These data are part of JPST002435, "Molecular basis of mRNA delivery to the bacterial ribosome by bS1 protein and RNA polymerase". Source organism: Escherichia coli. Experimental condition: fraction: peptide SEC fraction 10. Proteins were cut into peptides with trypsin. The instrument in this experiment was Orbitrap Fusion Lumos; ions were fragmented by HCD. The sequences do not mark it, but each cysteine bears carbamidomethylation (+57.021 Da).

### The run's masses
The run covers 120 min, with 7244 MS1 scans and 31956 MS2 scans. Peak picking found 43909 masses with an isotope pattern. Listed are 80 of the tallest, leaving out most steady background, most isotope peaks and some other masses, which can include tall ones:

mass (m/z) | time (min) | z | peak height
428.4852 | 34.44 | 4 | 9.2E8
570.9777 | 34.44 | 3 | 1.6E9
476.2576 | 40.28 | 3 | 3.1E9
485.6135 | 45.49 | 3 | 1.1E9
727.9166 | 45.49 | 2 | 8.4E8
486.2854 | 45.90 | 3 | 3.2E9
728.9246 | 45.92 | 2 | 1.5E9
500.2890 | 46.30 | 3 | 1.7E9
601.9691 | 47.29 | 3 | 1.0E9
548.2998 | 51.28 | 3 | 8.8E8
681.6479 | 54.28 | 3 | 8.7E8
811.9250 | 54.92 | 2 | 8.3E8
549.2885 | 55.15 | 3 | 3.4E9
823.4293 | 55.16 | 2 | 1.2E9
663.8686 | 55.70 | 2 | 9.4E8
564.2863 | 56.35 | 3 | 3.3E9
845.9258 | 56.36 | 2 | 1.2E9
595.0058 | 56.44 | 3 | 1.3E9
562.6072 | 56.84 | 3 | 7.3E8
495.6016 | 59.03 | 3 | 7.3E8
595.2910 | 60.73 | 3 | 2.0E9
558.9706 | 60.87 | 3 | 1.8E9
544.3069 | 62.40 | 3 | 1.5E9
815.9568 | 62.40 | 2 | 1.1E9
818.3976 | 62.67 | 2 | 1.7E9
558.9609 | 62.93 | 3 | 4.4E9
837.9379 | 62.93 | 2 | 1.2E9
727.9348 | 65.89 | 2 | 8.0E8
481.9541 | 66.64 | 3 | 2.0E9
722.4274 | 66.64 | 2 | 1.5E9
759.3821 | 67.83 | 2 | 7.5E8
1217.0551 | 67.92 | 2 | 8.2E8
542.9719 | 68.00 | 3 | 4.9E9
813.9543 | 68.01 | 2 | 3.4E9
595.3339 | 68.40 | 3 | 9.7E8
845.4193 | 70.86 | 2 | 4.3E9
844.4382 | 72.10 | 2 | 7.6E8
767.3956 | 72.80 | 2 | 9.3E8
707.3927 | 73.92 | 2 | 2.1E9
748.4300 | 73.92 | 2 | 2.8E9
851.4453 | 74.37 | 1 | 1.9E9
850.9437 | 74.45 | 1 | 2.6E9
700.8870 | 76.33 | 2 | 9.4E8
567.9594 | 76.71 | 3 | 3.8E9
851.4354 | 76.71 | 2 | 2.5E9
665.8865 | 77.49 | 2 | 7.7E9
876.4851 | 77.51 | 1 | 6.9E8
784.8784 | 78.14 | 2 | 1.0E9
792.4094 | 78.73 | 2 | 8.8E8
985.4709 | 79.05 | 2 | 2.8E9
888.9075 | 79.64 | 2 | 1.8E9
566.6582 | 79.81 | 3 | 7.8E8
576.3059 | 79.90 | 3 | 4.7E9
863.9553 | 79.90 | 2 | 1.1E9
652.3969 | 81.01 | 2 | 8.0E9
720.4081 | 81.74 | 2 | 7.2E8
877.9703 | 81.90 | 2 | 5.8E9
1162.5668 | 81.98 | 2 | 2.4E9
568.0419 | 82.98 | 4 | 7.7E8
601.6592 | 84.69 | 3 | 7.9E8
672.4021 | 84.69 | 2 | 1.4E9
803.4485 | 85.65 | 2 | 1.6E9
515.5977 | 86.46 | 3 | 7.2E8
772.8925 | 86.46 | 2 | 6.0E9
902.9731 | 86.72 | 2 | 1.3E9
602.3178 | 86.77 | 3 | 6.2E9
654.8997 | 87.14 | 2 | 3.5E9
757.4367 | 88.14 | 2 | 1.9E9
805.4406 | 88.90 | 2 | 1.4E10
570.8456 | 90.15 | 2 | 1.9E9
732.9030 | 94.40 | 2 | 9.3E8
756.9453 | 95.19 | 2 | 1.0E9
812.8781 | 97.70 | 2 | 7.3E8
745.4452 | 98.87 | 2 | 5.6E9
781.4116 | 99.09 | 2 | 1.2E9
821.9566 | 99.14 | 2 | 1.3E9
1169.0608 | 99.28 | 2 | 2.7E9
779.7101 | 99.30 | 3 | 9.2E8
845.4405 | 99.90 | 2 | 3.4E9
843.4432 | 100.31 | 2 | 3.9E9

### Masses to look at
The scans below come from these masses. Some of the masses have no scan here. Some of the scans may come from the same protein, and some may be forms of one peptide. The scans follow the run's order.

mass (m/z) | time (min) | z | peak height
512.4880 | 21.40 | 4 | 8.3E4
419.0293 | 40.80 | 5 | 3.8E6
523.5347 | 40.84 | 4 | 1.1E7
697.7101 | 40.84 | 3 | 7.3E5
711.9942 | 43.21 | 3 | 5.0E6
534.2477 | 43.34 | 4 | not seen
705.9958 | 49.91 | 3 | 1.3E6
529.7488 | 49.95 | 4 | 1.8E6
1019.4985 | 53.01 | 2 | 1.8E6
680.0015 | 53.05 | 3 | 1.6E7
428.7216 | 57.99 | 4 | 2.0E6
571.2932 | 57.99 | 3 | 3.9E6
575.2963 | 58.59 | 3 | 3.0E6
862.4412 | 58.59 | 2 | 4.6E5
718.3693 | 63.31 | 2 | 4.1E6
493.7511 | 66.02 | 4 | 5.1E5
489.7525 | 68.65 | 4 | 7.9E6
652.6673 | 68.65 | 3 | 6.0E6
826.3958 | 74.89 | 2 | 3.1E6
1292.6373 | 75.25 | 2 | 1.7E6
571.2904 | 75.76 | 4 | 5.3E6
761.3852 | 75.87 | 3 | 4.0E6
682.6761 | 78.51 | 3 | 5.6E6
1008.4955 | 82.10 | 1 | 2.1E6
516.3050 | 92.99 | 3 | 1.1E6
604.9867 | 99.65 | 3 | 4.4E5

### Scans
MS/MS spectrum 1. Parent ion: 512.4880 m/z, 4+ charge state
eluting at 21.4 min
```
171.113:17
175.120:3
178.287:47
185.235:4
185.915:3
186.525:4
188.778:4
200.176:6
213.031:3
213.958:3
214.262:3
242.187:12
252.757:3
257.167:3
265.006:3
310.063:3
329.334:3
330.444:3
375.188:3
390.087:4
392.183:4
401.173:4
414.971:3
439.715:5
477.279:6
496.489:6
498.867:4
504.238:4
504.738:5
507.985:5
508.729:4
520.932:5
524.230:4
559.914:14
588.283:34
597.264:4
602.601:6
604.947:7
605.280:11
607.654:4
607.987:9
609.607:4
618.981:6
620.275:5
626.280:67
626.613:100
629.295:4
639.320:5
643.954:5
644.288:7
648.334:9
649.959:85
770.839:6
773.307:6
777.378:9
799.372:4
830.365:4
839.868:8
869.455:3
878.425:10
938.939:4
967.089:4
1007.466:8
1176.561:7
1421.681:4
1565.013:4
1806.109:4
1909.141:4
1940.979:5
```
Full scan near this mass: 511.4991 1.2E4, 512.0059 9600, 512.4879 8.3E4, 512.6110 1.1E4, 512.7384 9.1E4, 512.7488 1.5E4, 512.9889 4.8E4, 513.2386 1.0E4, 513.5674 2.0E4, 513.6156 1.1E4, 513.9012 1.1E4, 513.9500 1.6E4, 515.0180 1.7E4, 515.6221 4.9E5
Labelled peaks:
  171.113 b2
  175.120 y1
  439.715 y7^2+
  496.489 parent-64^4+
  504.238 y8^2+
  507.985 parent-18^4+
  559.914 y14^3+
  588.283 y10^2+
  602.601 y15^3+
  626.280 y16^3+
  626.613 y16^3+ isotope
  648.334 y5
  649.959 y17^3+
  770.839 y13^2+
  777.378 y6
  830.365 y14-18^2+
  878.425 y7
  1007.466 y8
Proposed peptide: VAAQHSMM[Oxidation]PAETESEKER
Estimated probability: 60%
Could also be: VAAQHSM[Oxidation]MPAETESEKER - 35%
These differ only in where the modification sits.
Protein: HTH-type transcriptional regulator AdiY (adiY, P33234)

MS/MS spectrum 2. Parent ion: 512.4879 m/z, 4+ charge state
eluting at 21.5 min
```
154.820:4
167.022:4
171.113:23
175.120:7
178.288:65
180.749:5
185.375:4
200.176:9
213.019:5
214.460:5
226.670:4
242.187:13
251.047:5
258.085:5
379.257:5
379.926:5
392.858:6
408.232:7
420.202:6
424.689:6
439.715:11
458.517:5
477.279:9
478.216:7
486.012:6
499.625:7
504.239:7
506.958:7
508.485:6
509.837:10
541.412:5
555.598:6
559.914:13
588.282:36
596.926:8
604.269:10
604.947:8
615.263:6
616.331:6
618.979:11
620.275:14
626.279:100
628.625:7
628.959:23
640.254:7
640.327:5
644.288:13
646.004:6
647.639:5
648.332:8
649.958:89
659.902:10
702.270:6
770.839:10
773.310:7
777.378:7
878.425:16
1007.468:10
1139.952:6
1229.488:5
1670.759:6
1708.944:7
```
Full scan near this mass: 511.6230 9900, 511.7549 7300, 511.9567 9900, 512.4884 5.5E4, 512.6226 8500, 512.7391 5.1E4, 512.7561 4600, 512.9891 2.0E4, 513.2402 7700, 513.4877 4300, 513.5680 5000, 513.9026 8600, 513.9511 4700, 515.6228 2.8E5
Labelled peaks:
  171.113 b2
  175.120 y1
  439.715 y7^2+
  504.239 y8^2+
  559.914 y14^3+
  588.282 y10^2+
  615.263 internal PAETES
  626.279 y16^3+
  648.332 y5
  649.958 y17^3+
  770.839 y13^2+
  777.378 y6
  878.425 y7
  1007.468 y8
Proposed peptide: VAAQHSMM[Oxidation]PAETESEKER
Estimated probability: 60%
Could also be: VAAQHSM[Oxidation]MPAETESEKER - 40%
These differ only in where the modification sits.
Protein: HTH-type transcriptional regulator AdiY (adiY, P33234)

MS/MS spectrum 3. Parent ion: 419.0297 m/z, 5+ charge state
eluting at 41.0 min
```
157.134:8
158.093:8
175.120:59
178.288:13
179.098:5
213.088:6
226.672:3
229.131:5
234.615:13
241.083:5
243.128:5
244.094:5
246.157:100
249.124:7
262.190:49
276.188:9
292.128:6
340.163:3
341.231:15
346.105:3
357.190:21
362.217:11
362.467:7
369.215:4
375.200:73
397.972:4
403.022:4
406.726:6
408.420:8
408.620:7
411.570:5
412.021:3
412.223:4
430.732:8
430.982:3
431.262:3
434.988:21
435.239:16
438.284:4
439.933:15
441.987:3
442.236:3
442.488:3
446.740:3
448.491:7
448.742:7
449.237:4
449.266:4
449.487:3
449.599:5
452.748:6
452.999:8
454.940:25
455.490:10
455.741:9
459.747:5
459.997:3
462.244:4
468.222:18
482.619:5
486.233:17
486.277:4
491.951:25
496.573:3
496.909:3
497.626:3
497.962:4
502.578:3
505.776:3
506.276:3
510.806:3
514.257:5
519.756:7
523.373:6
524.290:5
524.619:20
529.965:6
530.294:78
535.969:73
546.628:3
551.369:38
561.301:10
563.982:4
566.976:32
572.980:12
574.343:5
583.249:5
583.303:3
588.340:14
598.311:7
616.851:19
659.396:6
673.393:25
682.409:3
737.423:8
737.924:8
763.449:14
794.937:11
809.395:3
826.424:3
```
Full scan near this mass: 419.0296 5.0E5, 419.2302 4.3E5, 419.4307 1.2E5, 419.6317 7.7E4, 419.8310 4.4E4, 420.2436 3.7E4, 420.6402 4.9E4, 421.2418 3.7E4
Labelled peaks:
  157.134 a2
  158.093 y1-17
  175.120 y1
  179.098 y3-18^2+
  213.088 internal PD
  229.131 y2-17
  243.128 y4-18^2+
  244.094 internal QD
  246.157 y2
  276.188 b5^2+
  341.231 b3
  357.190 y3-18
  375.200 y3
  411.570 b11^3+
  438.284 b4
  449.266 b12^3+
  449.599 b12^3+ isotope
  486.233 y4-17
  491.951 b13^3+
  510.806 b9-18^2+
  514.257 y13^3+
  523.373 a5
  530.294 b14^3+
  551.369 b5
  572.980 b15^3+
  588.340 b10^2+
  616.851 b11^2+
  673.393 b12^2+
  737.423 b13^2+
  737.924 b13^2+ isotope
  763.449 b7
  794.937 b14^2+
Proposed peptide: ALRPLPDKFHGLQDQEAR
Estimated probability: 99%
Protein: Lysine--tRNA ligase (lysS, Q8XD57)

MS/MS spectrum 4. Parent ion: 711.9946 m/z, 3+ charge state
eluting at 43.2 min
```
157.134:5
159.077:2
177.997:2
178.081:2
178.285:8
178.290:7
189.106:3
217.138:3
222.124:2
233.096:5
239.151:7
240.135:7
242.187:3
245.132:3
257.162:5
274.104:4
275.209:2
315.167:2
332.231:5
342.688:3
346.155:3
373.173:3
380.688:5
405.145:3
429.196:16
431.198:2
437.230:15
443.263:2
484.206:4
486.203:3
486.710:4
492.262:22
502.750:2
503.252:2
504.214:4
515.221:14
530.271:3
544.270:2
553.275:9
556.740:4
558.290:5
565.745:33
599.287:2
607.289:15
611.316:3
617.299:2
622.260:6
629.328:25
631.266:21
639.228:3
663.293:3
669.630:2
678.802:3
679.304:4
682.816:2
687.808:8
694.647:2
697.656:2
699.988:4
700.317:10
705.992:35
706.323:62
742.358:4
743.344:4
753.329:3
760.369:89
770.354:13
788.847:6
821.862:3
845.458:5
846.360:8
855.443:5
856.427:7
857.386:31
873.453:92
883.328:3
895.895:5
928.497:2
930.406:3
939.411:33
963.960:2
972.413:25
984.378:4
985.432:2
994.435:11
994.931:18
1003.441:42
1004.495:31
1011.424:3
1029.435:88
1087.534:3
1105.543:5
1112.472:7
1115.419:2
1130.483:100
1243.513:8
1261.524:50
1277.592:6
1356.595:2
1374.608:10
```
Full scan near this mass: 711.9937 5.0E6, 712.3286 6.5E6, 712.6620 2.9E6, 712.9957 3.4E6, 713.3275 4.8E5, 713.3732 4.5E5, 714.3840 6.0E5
Labelled peaks:
  159.077 internal TG
  217.138 internal ML-28
  233.096 internal MT
  239.151 b2-18
  240.135 b2-17
  245.132 internal ML
  257.162 b2
  274.104 internal TGD
  275.209 y2
  315.167 b6^2+
  332.231 y3
  346.155 internal CGK
  373.173 internal SVDA
  380.688 b7^2+
  405.145 internal MTGD
  429.196 y7^2+
  431.198 internal DAML
  437.230 b8^2+
  443.263 b4
  486.710 y8^2+
  492.262 y4
  502.750 b9^2+
  503.252 b9^2+ isotope
  515.221 y9^2+
  544.270 b10-18^2+
  553.275 b10^2+
  556.740 y10-18^2+
  558.290 b5
  565.745 y10^2+
  607.289 y5
  611.316 b6-18
  622.260 y11-18^2+
  629.328 b6
  631.266 y11^2+
  678.802 y12-18^2+
  679.304 y12-18^2+ isotope
  682.816 b13^2+
  687.808 y12^2+
  705.992 parent-18^3+
  706.323 parent-17^3+
  742.358 b7-18
  743.344 b7-17
  753.329 y13^2+
  760.369 b7
  770.354 y6
  788.847 y14^2+
  821.862 b15^2+
  845.458 a8
  846.360 y15^2+
  855.443 b8-18
  856.427 b8-17
  857.386 y7
  873.453 b8
  895.895 y16^2+
  930.406 y17-18^2+
  939.411 y17^2+
  972.413 y8
  985.432 b18-18^2+
  994.435 b18^2+
  994.931 y18-17^2+
  1003.441 y18^2+
  1004.495 b9
  1011.424 y9-18
  1029.435 y9
  1087.534 b10-18
  1105.543 b10
  1112.472 y10-18
  1130.483 y10
  1243.513 y11-18
  1261.524 y11
  1277.592 b12
  1356.595 y12-18
  1374.608 y12
Proposed peptide: KQSVDAMLMTGDSYDCGKK
Estimated probability: 99%
Protein: UTP--glucose-1-phosphate uridylyltransferase (galF, P0AAB7)

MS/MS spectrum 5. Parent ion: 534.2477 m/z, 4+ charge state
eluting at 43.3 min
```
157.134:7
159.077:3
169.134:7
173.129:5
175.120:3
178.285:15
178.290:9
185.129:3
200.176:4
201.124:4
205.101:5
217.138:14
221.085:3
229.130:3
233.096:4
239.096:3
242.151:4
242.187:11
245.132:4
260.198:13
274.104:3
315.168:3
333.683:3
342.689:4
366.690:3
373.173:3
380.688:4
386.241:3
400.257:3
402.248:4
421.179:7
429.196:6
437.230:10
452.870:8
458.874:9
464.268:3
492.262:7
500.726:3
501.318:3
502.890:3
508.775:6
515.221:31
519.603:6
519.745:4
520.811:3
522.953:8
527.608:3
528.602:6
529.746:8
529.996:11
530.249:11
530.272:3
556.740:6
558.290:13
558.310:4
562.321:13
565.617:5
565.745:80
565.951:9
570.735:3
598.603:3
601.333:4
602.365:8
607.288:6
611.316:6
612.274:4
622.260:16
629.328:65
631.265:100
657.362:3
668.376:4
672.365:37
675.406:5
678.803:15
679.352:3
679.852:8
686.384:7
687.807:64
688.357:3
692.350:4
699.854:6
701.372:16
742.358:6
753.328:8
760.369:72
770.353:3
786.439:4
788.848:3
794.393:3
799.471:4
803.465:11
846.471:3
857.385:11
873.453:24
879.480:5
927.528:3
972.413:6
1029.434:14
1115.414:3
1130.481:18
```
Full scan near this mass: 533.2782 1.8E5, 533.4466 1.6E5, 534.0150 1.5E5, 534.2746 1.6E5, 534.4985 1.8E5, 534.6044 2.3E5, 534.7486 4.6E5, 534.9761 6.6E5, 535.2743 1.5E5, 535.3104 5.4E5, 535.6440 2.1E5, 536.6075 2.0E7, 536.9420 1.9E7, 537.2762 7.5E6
Same neutral mass as scan 4, at another charge and at about the same time. The peaks in common include that scan's y9, y9^2+, y10, y10^2+, y11^2+, y12^2+, y13^2+ and y14^2+.
Labelled peaks:
  159.077 internal TG
  205.101 internal MT-28
  217.138 internal ML-28
  233.096 internal MT
  245.132 internal ML
  274.104 internal TGD
  315.168 b6^2+
  373.173 internal SVDA
  380.688 b7^2+
  421.179 y11^3+
  429.196 y7^2+
  437.230 b8^2+
  458.874 y12^3+
  492.262 y4
  515.221 y9^2+
  529.746 parent-18^4+
  529.996 parent-17^4+
  530.249 parent-17^4+ isotope
  556.740 y10-18^2+
  558.290 b5
  565.745 y10^2+
  601.333 a6
  607.288 y5
  611.316 b6-18
  622.260 y11-18^2+
  629.328 b6
  631.265 y11^2+
  678.803 y12-18^2+
  687.807 y12^2+
  742.358 b7-18
  753.328 y13^2+
  760.369 b7
  770.353 y6
  788.848 y14^2+
  857.385 y7
  873.453 b8
  972.413 y8
  1029.434 y9
  1130.481 y10
Proposed peptide: KQSVDAMLMTGDSYDCGKK
Estimated probability: 99%
Protein: UTP--glucose-1-phosphate uridylyltransferase (galF, P0AAB7)

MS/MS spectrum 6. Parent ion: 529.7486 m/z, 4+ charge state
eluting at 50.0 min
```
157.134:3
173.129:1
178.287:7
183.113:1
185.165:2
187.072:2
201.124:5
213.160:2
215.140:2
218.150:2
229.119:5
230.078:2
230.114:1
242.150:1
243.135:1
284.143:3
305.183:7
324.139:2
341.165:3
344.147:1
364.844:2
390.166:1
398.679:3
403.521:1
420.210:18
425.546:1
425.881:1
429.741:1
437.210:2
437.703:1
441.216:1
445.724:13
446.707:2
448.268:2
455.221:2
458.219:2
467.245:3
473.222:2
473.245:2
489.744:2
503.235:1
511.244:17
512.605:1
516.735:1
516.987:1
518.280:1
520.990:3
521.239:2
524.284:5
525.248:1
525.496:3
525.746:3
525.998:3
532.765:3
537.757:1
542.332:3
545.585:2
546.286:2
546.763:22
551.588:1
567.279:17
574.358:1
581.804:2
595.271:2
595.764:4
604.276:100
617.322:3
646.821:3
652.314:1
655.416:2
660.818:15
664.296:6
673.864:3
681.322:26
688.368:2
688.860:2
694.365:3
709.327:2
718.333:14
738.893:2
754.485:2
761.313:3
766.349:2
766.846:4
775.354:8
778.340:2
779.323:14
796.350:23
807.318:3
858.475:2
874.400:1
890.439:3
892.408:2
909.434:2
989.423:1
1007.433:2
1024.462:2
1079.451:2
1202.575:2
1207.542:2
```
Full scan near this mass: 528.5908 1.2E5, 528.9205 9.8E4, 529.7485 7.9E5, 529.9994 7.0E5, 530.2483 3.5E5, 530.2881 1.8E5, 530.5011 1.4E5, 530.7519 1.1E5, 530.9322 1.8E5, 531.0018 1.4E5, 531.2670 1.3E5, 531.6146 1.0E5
Labelled peaks:
  187.072 internal AD
  201.124 y2-17
  218.150 y2
  229.119 internal DL
  230.078 internal DN
  284.143 y5^2+
  305.183 y3
  341.165 y6^2+
  344.147 internal DLD
  364.844 b9^3+
  390.166 y7-17^2+
  398.679 y7^2+
  420.210 y4
  437.210 b7-17^2+
  445.724 b7^2+
  446.707 y8-17^2+
  448.268 b3
  455.221 y8^2+
  511.244 b8^2+
  525.248 parent-18^4+
  525.496 parent-17^4+
  525.746 parent-17^4+ isotope
  525.998 parent-17^4+ 2nd isotope
  537.757 b9-18^2+
  546.763 b9^2+
  567.279 y5
  595.271 b10-18^2+
  595.764 b10-17^2+
  604.276 b10^2+
  660.818 b11^2+
  664.296 y6-17
  681.322 y6
  709.327 b12-18^2+
  718.333 b12^2+
  766.349 b13-18^2+
  766.846 b13-17^2+
  775.354 b13^2+
  778.340 y7-18
  779.323 y7-17
  796.350 y7
  890.439 b7
  892.408 y8-17
  909.434 y8
  1007.433 y9-17
  1024.462 y9
  1207.542 b10
Proposed peptide: KYRPETDMADLDNFDSAK
Estimated probability: 99%
Protein: Lysine--tRNA ligase (lysS, Q8XD57)

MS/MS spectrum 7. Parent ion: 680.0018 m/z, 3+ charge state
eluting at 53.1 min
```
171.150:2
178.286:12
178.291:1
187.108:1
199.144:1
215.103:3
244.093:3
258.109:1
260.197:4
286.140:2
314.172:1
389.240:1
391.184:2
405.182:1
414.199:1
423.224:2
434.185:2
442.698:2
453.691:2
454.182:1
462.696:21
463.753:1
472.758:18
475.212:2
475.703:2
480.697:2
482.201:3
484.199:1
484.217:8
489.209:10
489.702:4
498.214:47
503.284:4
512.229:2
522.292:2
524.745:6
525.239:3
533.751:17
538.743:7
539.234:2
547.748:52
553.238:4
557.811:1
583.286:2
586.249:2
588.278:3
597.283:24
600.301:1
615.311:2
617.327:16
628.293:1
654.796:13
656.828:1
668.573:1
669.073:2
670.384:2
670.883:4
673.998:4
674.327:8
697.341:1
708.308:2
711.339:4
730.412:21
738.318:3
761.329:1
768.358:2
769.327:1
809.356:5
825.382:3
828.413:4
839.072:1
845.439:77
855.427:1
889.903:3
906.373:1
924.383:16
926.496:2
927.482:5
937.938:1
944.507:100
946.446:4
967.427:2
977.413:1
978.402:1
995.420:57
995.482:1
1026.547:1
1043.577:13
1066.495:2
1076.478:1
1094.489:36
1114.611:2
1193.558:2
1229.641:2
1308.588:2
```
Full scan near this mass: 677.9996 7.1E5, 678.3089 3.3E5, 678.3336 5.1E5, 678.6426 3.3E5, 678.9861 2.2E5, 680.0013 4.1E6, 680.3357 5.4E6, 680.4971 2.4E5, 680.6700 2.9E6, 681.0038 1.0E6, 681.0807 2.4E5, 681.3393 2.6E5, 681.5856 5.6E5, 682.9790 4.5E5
Labelled peaks:
  171.150 internal VV-28
  187.108 internal VD-28
  199.144 internal VV
  215.103 internal VD
  244.093 internal NE
  258.109 internal EQ
  260.197 y2
  286.140 internal DAV
  314.172 internal VVD
  389.240 y3
  405.182 b8^2+
  423.224 y7^2+
  453.691 b9-18^2+
  454.182 b9-17^2+
  462.696 b9^2+
  463.753 y8-18^2+
  472.758 y8^2+
  482.201 b4
  489.209 b10-18^2+
  489.702 b10-17^2+
  498.214 b10^2+
  503.284 y4
  522.292 y9^2+
  525.239 a5
  538.743 b11-18^2+
  539.234 b11-17^2+
  547.748 b11^2+
  553.238 b5
  557.811 y10^2+
  588.278 b12-18^2+
  597.283 b12^2+
  600.301 y5-17
  617.327 y5
  654.796 b13^2+
  673.998 parent-18^3+
  674.327 parent-17^3+
  711.339 b14^2+
  730.412 y6
  738.318 b7
  768.358 b15^2+
  809.356 b8
  825.382 b16^2+
  828.413 y7-17
  845.439 y7
  889.903 b17^2+
  906.373 b9-18
  924.383 b9
  926.496 y8-18
  927.482 y8-17
  937.938 b18-17^2+
  944.507 y8
  946.446 b18^2+
  967.427 a10
  977.413 b10-18
  978.402 b10-17
  995.420 b10
  1026.547 y9-17
  1043.577 y9
  1066.495 a11
  1076.478 b11-18
  1094.489 b11
  1114.611 y10
  1193.558 b12
  1229.641 y11
  1308.588 b13
Proposed peptide: SEQHAQGADAVVDLNNELK
Estimated probability: 99%
Protein: Lysine--tRNA ligase (lysS, Q8XD57)

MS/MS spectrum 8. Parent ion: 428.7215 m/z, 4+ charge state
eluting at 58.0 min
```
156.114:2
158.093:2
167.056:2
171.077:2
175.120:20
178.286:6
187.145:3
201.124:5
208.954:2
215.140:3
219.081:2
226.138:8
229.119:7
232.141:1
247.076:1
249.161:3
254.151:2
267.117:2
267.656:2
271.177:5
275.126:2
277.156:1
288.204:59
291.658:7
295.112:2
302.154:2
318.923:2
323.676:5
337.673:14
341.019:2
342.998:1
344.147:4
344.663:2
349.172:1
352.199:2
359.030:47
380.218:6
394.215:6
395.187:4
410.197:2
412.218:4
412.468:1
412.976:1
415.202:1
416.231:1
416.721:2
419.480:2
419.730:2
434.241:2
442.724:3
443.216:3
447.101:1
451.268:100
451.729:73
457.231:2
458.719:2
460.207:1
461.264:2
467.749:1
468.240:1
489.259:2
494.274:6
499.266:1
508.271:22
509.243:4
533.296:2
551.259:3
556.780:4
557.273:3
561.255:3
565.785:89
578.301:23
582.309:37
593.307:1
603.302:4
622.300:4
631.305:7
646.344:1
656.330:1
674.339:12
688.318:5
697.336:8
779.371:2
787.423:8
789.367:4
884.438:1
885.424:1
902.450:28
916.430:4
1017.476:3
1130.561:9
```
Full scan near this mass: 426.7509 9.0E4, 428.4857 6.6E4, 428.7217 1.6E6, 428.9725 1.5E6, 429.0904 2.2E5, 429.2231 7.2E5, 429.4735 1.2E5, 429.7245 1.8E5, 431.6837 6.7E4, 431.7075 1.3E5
Labelled peaks:
  158.093 y1-17
  175.120 y1
  187.145 a2
  201.124 internal LD-28
  215.140 b2
  219.081 internal DM-28
  226.138 y3^2+
  229.119 internal LD
  247.076 internal DM
  249.161 internal YL-28
  267.117 internal MY-28
  271.177 y2-17
  275.126 internal HH
  277.156 internal YL
  288.204 y2
  291.658 y4^2+
  295.112 internal MY
  302.154 b5^2+
  337.673 b6^2+
  344.147 internal DLD
  349.172 y5^2+
  352.199 b3
  394.215 b7^2+
  434.241 y3-17
  442.724 b8-18^2+
  443.216 b8-17^2+
  451.268 y3
  451.729 b8^2+
  457.231 internal LDLD
  460.207 internal HHNA
  461.264 a4
  489.259 b4
  499.266 b9-18^2+
  508.271 b9^2+
  556.780 b10-18^2+
  557.273 b10-17^2+
  565.785 b10^2+
  582.309 y4
  603.302 b5
  622.300 b11-18^2+
  631.305 b11^2+
  646.344 a6
  656.330 b6-18
  674.339 b6
  697.336 y5
  787.423 b7
  884.438 b8-18
  885.424 b8-17
  902.450 b8
  1130.561 b10
Proposed peptide: ITHHNALDLDMYLR
Estimated probability: 99%
Protein: Lysine--tRNA ligase (lysS, Q8XD57) (or a close relative)

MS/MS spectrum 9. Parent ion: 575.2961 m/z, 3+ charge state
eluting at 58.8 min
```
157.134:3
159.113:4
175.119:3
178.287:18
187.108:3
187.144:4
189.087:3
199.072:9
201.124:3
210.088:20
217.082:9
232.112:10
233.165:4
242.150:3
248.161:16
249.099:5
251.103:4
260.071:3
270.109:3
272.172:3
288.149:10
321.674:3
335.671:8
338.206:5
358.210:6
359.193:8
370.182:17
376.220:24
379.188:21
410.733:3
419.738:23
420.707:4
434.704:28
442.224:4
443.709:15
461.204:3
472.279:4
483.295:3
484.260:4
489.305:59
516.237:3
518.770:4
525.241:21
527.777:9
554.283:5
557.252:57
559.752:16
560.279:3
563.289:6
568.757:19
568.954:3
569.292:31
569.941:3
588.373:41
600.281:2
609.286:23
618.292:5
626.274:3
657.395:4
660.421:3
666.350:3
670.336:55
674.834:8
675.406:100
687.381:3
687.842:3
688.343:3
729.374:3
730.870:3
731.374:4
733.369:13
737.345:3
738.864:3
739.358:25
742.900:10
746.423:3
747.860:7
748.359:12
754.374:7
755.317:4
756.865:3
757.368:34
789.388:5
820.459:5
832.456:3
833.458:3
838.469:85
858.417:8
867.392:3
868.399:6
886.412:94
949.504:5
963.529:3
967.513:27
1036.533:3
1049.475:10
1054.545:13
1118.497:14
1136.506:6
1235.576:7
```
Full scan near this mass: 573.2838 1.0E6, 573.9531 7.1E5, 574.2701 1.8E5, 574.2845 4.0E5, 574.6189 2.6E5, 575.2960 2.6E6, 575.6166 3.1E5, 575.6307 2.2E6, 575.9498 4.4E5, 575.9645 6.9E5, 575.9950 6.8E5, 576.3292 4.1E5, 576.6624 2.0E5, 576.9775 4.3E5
Labelled peaks:
  159.113 internal SV-28
  187.108 internal SV
  189.087 internal SE-28
  199.072 internal SE-18
  201.124 internal LS
  217.082 internal SE
  242.150 internal IQ
  248.161 y2
  251.103 internal YS
  270.109 internal PGD
  288.149 b2
  335.671 b6^2+
  338.206 y6^2+
  358.210 y3-18
  359.193 y3-17
  370.182 b7-18^2+
  376.220 y3
  379.188 b7^2+
  410.733 y7-18^2+
  419.738 y7^2+
  434.704 b8-18^2+
  442.224 b4
  443.709 b8^2+
  472.279 y4-17
  484.260 y8^2+
  489.305 y4
  516.237 b9-18^2+
  518.770 y9-18^2+
  525.241 b9^2+
  527.777 y9^2+
  557.252 b5
  559.752 b10-18^2+
  568.757 b10^2+
  569.292 parent-18^3+
  588.373 y5
  609.286 b11-18^2+
  618.292 b11^2+
  657.395 y6-18
  670.336 b6
  674.834 b12^2+
  675.406 y6
  729.374 a7
  738.864 b13^2+
  739.358 b7-18
  757.368 b7
  789.388 b14^2+
  820.459 y7-18
  838.469 y7
  858.417 a8
  868.399 b8-18
  886.412 b8
  949.504 y8-18
  967.513 y8
  1036.533 y9-18
  1049.475 b9
  1054.545 y9
  1118.497 b10-18
  1136.506 b10
  1235.576 b11
Proposed peptide: RMPGDLSEYSVIQTK
Estimated probability: 99%
Protein: UTP--glucose-1-phosphate uridylyltransferase (galF, P0AAB7)

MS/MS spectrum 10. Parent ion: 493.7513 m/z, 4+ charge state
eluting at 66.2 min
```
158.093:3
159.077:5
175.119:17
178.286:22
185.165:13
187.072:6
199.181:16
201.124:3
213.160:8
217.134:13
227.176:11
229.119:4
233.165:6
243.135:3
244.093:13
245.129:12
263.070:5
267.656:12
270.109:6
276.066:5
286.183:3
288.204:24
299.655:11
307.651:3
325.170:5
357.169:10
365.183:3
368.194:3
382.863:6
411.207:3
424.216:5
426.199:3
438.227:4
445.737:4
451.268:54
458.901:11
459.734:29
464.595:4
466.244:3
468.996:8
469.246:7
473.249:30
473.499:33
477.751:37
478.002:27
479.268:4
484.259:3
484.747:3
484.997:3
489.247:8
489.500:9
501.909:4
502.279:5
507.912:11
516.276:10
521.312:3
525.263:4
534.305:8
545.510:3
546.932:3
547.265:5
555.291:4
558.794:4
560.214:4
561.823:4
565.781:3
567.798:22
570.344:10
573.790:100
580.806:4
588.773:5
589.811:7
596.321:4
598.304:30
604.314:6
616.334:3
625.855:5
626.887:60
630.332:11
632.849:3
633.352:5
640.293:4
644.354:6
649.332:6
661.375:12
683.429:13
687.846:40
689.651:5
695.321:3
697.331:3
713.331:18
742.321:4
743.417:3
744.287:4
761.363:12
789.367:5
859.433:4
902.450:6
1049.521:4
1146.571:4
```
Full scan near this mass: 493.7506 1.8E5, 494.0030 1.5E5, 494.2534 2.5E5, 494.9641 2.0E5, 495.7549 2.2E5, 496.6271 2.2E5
Compared with scan 8, the neutral mass is about 260.12 Da heavier. The peaks in common include scan 8's y1, y2 and y3. Moved by the same mass, divided by the ion's charge: that scan's b11^2+ to 761.363 (b13^2+ here).
Labelled peaks:
  158.093 y1-17
  175.119 y1
  201.124 internal LD-28
  217.134 a2
  229.119 internal LD
  245.129 b2
  263.070 internal DM[Oxidation]
  267.656 y4-64^2+
  288.204 y2
  299.655 y4^2+
  325.170 y5-64^2+
  357.169 y5^2+
  382.863 b10^3+
  424.216 b7^2+
  451.268 y3
  458.901 b12^3+
  459.734 b8^2+
  477.751 parent-64^4+
  478.002 parent-64^4+ isotope
  489.247 parent-18^4+
  489.500 parent-18^4+ isotope
  507.912 b13^3+
  516.276 b9^2+
  534.305 y4-64
  573.790 b10^2+
  596.321 b5
  598.304 y4
  630.332 b11^2+
  649.332 y5-64
  687.846 b12^2+
  695.321 y5-18
  713.331 y5
  761.363 b13^2+
  1146.571 b10
Proposed peptide: PFITHHNALDLDM[Oxidation]YLR
Estimated probability: 99%
Protein: Lysine--tRNA ligase (lysS, Q8XD57) (or a close relative)

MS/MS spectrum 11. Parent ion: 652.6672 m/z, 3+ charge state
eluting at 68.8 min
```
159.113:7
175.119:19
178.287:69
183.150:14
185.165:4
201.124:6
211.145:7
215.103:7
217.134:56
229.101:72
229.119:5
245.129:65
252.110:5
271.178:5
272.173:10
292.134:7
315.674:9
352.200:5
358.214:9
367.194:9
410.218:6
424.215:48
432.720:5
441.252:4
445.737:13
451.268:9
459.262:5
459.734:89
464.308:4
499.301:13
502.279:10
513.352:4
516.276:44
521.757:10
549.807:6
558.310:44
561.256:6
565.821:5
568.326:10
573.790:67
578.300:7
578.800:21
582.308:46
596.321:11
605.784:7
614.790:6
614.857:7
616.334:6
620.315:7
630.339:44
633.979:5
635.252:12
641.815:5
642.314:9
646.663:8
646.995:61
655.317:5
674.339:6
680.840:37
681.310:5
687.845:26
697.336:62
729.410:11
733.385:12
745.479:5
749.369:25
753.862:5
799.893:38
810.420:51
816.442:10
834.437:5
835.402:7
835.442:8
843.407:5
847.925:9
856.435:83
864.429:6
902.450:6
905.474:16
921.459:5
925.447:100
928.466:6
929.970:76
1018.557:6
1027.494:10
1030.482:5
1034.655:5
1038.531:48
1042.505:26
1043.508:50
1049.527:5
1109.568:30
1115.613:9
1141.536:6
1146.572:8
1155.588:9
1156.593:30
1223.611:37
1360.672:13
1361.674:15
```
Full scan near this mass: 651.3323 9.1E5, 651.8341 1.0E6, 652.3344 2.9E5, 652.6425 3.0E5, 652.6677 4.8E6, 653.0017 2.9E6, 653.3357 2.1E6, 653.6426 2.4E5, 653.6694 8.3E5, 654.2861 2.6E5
Compared with scan 10, this peptide measures about 16.00 Da lighter. Shared peaks include scan 10's b7^2+, b8^2+, b9^2+, b10, b10^2+, b12^2+, y1 and y3. Shifted by that mass: scan 10's y4 to 582.308, y5 to 697.336.
Labelled peaks:
  175.119 y1
  201.124 internal LD-28
  217.134 a2
  229.119 internal LD
  245.129 b2
  252.110 internal HN
  271.178 y2-17
  352.200 internal ITH
  358.214 b3
  367.194 b6^2+
  424.215 b7^2+
  441.252 b4-18
  451.268 y3
  459.262 b4
  459.734 b8^2+
  516.276 b9^2+
  568.326 a5
  573.790 b10^2+
  582.308 y4
  596.321 b5
  620.315 y15^3+
  646.663 parent-18^3+
  646.995 parent-17^3+
  680.840 y11^2+
  687.845 b12^2+
  697.336 y5
  733.385 b6
  749.369 y12^2+
  799.893 y13^2+
  810.420 y6
  847.925 y14-17^2+
  856.435 y14^2+
  921.459 y15-17^2+
  925.447 y7
  929.970 y15^2+
  1038.531 y8
  1109.568 y9
  1146.572 b10
  1223.611 y10
  1360.672 y11
  1361.674 y11 isotope
Proposed peptide: PFITHHNALDLDMYLR
Estimated probability: 99%
Protein: Lysine--tRNA ligase (lysS, Q8XD57) (or a close relative)

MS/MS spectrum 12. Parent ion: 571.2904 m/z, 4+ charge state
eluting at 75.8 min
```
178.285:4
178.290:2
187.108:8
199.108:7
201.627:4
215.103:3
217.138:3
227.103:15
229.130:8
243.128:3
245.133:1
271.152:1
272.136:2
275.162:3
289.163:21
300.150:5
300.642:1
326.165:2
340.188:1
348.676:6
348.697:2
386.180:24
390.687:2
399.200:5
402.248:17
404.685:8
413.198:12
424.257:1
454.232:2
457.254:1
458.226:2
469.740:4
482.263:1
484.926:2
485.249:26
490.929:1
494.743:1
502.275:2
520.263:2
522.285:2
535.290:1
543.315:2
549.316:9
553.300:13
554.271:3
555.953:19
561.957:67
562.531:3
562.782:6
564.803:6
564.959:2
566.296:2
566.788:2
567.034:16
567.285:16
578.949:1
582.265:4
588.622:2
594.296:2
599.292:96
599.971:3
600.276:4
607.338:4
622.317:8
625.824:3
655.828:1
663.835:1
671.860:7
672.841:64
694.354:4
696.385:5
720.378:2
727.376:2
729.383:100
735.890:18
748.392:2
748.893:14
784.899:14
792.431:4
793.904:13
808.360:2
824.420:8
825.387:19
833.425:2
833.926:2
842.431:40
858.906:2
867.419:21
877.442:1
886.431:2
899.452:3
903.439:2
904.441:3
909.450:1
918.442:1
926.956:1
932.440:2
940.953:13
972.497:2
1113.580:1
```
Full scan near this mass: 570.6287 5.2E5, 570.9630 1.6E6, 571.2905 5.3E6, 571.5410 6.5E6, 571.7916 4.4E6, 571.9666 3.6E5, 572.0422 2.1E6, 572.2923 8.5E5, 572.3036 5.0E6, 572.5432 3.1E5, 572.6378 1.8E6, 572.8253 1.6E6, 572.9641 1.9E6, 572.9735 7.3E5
Labelled peaks:
  187.108 internal DV-28
  199.108 internal PE-28
  201.627 y4^2+
  215.103 internal DV
  227.103 internal PE
  243.128 b4^2+
  271.152 b2
  272.136 y3-17
  275.162 y5^2+
  289.163 y3
  300.150 b5^2+
  340.188 internal PEI
  348.676 b6^2+
  348.697 y6^2+
  386.180 b3
  402.248 y4
  404.685 b7-17^2+
  413.198 b7^2+
  454.232 internal NPEI
  457.254 a4
  469.740 b8^2+
  485.249 b4
  520.263 b9^2+
  549.316 y5
  561.957 y14^3+
  564.803 y9^2+
  566.788 parent-18^4+
  567.034 parent-17^4+
  567.285 parent-17^4+ isotope
  582.265 b5-17
  599.292 b5
  599.971 y15^3+
  622.317 y10^2+
  655.828 b11^2+
  663.835 y11-18^2+
  672.841 y11^2+
  696.385 y6
  720.378 y12-18^2+
  729.383 y12^2+
  784.899 y13-18^2+
  793.904 y13^2+
  808.360 b7-17
  825.387 b7
  833.425 y14-18^2+
  833.926 y14-17^2+
  842.431 y14^2+
  858.906 b14-17^2+
  867.419 b14^2+
  899.452 y15^2+
  932.440 b15-17^2+
  940.953 b15^2+
  972.497 y8
Proposed peptide: RNDVNPEITDRFEFFIGGR
Estimated probability: 99%
Protein: Lysine--tRNA ligase (lysS, Q8XD57) (or a close relative)

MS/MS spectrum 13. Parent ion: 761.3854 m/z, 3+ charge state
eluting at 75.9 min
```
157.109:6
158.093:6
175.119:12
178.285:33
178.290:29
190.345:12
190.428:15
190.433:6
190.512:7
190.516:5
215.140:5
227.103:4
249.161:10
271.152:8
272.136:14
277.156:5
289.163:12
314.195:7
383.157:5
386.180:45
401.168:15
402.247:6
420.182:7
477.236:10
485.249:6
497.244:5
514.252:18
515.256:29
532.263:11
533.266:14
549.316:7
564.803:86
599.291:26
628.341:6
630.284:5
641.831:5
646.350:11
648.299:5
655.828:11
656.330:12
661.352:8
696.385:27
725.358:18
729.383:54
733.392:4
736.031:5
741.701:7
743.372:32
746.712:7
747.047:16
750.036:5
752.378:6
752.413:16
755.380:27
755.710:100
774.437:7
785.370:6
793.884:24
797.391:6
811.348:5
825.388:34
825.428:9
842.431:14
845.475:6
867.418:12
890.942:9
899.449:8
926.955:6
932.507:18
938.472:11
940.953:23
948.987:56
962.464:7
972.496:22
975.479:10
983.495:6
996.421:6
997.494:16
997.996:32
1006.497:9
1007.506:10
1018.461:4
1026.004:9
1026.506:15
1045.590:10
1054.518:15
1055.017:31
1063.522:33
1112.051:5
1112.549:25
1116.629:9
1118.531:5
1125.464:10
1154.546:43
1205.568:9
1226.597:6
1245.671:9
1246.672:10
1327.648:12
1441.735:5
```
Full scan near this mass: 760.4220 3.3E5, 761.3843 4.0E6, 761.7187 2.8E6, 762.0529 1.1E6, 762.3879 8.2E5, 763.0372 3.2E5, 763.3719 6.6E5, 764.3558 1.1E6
Same neutral mass as scan 12, at another charge and at about the same time. The peaks in common include scan 12's y4, y5, y6, y8, y9^2+, y12^2+, y14^2+ and y15^2+.
Labelled peaks:
  157.109 y1-18
  158.093 y1-17
  175.119 y1
  215.140 internal IT
  227.103 internal PE
  271.152 b2
  272.136 y3-17
  289.163 y3
  386.180 b3
  402.247 y4
  485.249 b4
  549.316 y5
  564.803 y9^2+
  599.291 b5
  655.828 b11^2+
  656.330 b11^2+ isotope
  696.385 y6
  729.383 y12^2+
  755.380 parent-18^3+
  755.710 parent-17^3+
  785.370 b13-17^2+
  793.884 b13^2+
  797.391 a7
  825.388 b7
  825.428 y7
  842.431 y14^2+
  867.418 b14^2+
  890.942 y15-17^2+
  899.449 y15^2+
  938.472 b8
  940.953 b15^2+
  948.987 y16^2+
  972.496 y8
  997.494 b16^2+
  997.996 y17-17^2+
  1006.497 y17^2+
  1026.004 b17^2+
  1026.506 b17^2+ isotope
  1054.518 b18^2+
  1055.017 y18-17^2+
  1063.522 y18^2+
  1154.546 b10
  1226.597 y10-17
  1327.648 y11-17
Proposed peptide: RNDVNPEITDRFEFFIGGR
Estimated probability: 99%
Protein: Lysine--tRNA ligase (lysS, Q8XD57) (or a close relative)

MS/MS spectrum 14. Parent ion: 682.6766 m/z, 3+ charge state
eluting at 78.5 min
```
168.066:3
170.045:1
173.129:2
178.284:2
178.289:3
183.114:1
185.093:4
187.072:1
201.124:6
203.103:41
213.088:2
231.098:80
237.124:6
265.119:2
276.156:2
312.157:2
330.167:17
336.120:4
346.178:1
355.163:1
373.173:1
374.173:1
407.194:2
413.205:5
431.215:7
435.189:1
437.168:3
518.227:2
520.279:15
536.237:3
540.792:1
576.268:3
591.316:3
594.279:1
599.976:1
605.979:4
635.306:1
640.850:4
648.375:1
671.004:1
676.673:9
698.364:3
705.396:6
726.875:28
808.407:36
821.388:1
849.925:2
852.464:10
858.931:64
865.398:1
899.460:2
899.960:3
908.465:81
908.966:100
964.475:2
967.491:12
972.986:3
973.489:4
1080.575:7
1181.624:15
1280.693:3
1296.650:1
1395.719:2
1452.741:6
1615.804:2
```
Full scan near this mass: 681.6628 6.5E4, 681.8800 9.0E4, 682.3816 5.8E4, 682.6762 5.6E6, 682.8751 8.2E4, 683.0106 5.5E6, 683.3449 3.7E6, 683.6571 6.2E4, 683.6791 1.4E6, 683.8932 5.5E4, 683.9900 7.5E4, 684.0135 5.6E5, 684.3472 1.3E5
Labelled peaks:
  173.129 internal VT-28
  183.114 internal VT-18
  201.124 internal VT
  203.103 a2
  213.088 b2-18
  231.098 b2
  237.124 internal TY-28
  265.119 internal TY
  276.156 y2
  312.157 b3-18
  330.167 b3
  336.120 internal YGD
  373.173 internal GDVT
  374.173 internal PFE
  413.205 b4-18
  431.215 b4
  435.189 internal YGDV
  437.168 internal TYGD
  520.279 y4
  540.792 y9^2+
  576.268 b5-18
  591.316 y10^2+
  594.279 b5
  605.979 y16^3+
  640.850 y11^2+
  648.375 y5
  676.673 parent-18^3+
  698.364 y12^2+
  705.396 y6
  726.875 y13^2+
  808.407 y14^2+
  849.925 y15-18^2+
  852.464 y7
  858.931 y15^2+
  865.398 b8
  899.460 y16-18^2+
  899.960 y16-17^2+
  908.465 y16^2+
  908.966 y16^2+ isotope
  964.475 y17-17^2+
  967.491 y8
  972.986 y17^2+
  973.489 y17^2+ isotope
  1080.575 y9
  1181.624 y10
  1280.693 y11
  1395.719 y12
  1452.741 y13
  1615.804 y14
Proposed peptide: TEVTYGDVTLDFGKPFEK
Estimated probability: 99%
Protein: Lysine--tRNA ligase (lysS, Q8XD57)

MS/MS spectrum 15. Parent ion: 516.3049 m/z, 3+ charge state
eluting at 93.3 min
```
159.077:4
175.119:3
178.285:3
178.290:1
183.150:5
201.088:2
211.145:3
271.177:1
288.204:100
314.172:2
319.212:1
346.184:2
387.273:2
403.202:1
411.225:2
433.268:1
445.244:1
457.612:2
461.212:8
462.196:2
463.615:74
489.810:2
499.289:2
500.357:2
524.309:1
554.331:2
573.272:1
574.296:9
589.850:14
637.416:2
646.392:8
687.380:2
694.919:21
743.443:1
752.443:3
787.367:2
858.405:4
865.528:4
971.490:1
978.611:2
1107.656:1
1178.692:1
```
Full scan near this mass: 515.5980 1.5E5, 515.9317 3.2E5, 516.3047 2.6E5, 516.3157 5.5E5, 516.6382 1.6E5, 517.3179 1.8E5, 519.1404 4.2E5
Labelled peaks:
  159.077 b2
  175.119 y1
  314.172 internal LAE
  319.212 y5^2+
  387.273 y3
  411.225 internal PLAE
  433.268 y7^2+
  463.615 y12^3+
  489.810 y8^2+
  500.357 y4
  524.309 internal PLAEI
  554.331 y9^2+
  589.850 y10^2+
  637.416 y5
  646.392 y11^2+
  694.919 y12^2+
  752.443 y6
  865.528 y7
  978.611 y8
  1107.656 y9
  1178.692 y10
Proposed peptide: SAPLAEIIDHIIVR
Estimated probability: 98%
Protein: Iron-sulfur cluster repair protein YtfE (ytfE, P69506)

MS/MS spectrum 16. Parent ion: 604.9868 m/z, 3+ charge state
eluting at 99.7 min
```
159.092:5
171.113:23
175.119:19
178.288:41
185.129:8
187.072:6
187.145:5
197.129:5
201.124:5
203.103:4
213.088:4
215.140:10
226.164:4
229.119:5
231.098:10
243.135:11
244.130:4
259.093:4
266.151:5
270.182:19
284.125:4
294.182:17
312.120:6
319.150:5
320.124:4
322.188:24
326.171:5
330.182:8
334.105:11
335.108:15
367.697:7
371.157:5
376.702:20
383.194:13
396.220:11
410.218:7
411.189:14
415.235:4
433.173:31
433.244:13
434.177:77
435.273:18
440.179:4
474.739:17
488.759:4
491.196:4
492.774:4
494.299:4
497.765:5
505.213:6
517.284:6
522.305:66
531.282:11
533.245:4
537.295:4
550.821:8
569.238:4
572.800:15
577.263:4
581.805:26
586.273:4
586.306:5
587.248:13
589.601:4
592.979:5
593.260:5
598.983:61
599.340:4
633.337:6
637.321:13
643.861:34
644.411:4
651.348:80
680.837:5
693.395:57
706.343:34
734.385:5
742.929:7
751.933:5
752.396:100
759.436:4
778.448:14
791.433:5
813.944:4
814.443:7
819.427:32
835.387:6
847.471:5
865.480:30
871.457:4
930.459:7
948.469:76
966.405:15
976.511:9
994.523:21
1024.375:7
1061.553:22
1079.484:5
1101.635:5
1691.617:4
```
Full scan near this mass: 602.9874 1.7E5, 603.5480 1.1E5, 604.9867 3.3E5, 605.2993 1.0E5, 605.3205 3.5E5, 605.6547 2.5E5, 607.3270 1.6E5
Labelled peaks:
  175.119 y1
  187.072 b2
  187.145 internal LT-28
  197.129 internal LT-18
  201.124 internal SL
  203.103 internal TE-28
  213.088 internal TE-18
  215.140 internal LT
  229.119 internal DL
  231.098 internal TE
  243.135 internal IE
  244.130 internal KD
  322.188 y2
  367.697 y6-18^2+
  376.702 y6^2+
  410.218 b7^2+
  433.244 y7^2+
  435.273 y3
  474.739 b8^2+
  488.759 y8-18^2+
  497.765 y8^2+
  522.305 y4
  531.282 b9^2+
  572.800 b10-18^2+
  581.805 b10^2+
  593.260 b5
  598.983 parent-18^3+
  633.337 y5-18
  637.321 b11-18^2+
  651.348 y5
  680.837 b12-18^2+
  706.343 b6
  734.385 y6-18
  752.396 y6
  791.433 a7
  813.944 y13^2+
  814.443 y13^2+ isotope
  819.427 b7
  847.471 y7-18
  865.480 y7
  871.457 y14^2+
  930.459 b8-18
  948.469 b8
  976.511 y8-18
  994.523 y8
  1061.553 b9
Proposed peptide: ADYKDLIELTESLFR
Estimated probability: 99%
Protein: Lysine--tRNA ligase (lysS, Q8XD57)

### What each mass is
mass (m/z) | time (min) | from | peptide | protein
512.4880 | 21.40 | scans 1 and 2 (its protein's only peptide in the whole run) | VAAQHSMM[Oxidation]PAETESEKER (site uncertain) | adiY (rests on one peptide)
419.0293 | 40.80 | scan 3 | ALRPLPDKFHGLQDQEAR | lysS
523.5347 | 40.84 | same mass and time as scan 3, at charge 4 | ALRPLPDKFHGLQDQEAR | lysS
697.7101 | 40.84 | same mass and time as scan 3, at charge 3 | ALRPLPDKFHGLQDQEAR | lysS
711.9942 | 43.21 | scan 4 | KQSVDAMLMTGDSYDCGKK | galF
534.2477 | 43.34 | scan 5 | KQSVDAMLMTGDSYDCGKK | galF
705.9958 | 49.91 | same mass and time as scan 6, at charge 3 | KYRPETDMADLDNFDSAK | lysS
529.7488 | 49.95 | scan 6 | KYRPETDMADLDNFDSAK | lysS
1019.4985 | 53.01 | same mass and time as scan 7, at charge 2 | SEQHAQGADAVVDLNNELK | lysS
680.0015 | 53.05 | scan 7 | SEQHAQGADAVVDLNNELK | lysS
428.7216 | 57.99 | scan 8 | ITHHNALDLDMYLR | lysS (or a close relative)
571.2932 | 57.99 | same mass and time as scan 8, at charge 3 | ITHHNALDLDMYLR | lysS (or a close relative)
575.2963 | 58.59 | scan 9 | RMPGDLSEYSVIQTK | galF
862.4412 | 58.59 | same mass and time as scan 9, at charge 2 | RMPGDLSEYSVIQTK | galF
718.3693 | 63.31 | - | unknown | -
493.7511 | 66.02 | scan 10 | PFITHHNALDLDM[Oxidation]YLR | lysS (or a close relative)
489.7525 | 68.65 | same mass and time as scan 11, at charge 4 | PFITHHNALDLDMYLR | lysS (or a close relative)
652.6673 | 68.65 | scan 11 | PFITHHNALDLDMYLR | lysS (or a close relative)
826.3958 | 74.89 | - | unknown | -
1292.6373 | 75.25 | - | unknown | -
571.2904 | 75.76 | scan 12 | RNDVNPEITDRFEFFIGGR | lysS (or a close relative)
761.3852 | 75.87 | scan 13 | RNDVNPEITDRFEFFIGGR | lysS (or a close relative)
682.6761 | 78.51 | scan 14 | TEVTYGDVTLDFGKPFEK | lysS
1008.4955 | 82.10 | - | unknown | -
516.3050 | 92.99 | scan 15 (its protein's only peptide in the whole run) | SAPLAEIIDHIIVR | ytfE (rests on one peptide)
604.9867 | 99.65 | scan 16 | ADYKDLIELTESLFR | lysS

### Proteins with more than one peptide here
- Scans 3, 6, 7, 8, 10, 11, 12, 13, 14 and 16: 8 peptides of Lysine--tRNA ligase (lysS, Q8XD57). These scans cover residues 2-20, 149-166, 222-237, 285-299, 309-326, 335-352 and 403-421 of its 505 residues. 3 of the peptides could also come from a close relative.
- Scans 4, 5 and 9: 2 peptides of UTP--glucose-1-phosphate uridylyltransferase (galF, P0AAB7). These scans cover residues 166-180 and 248-266 of its 297 residues.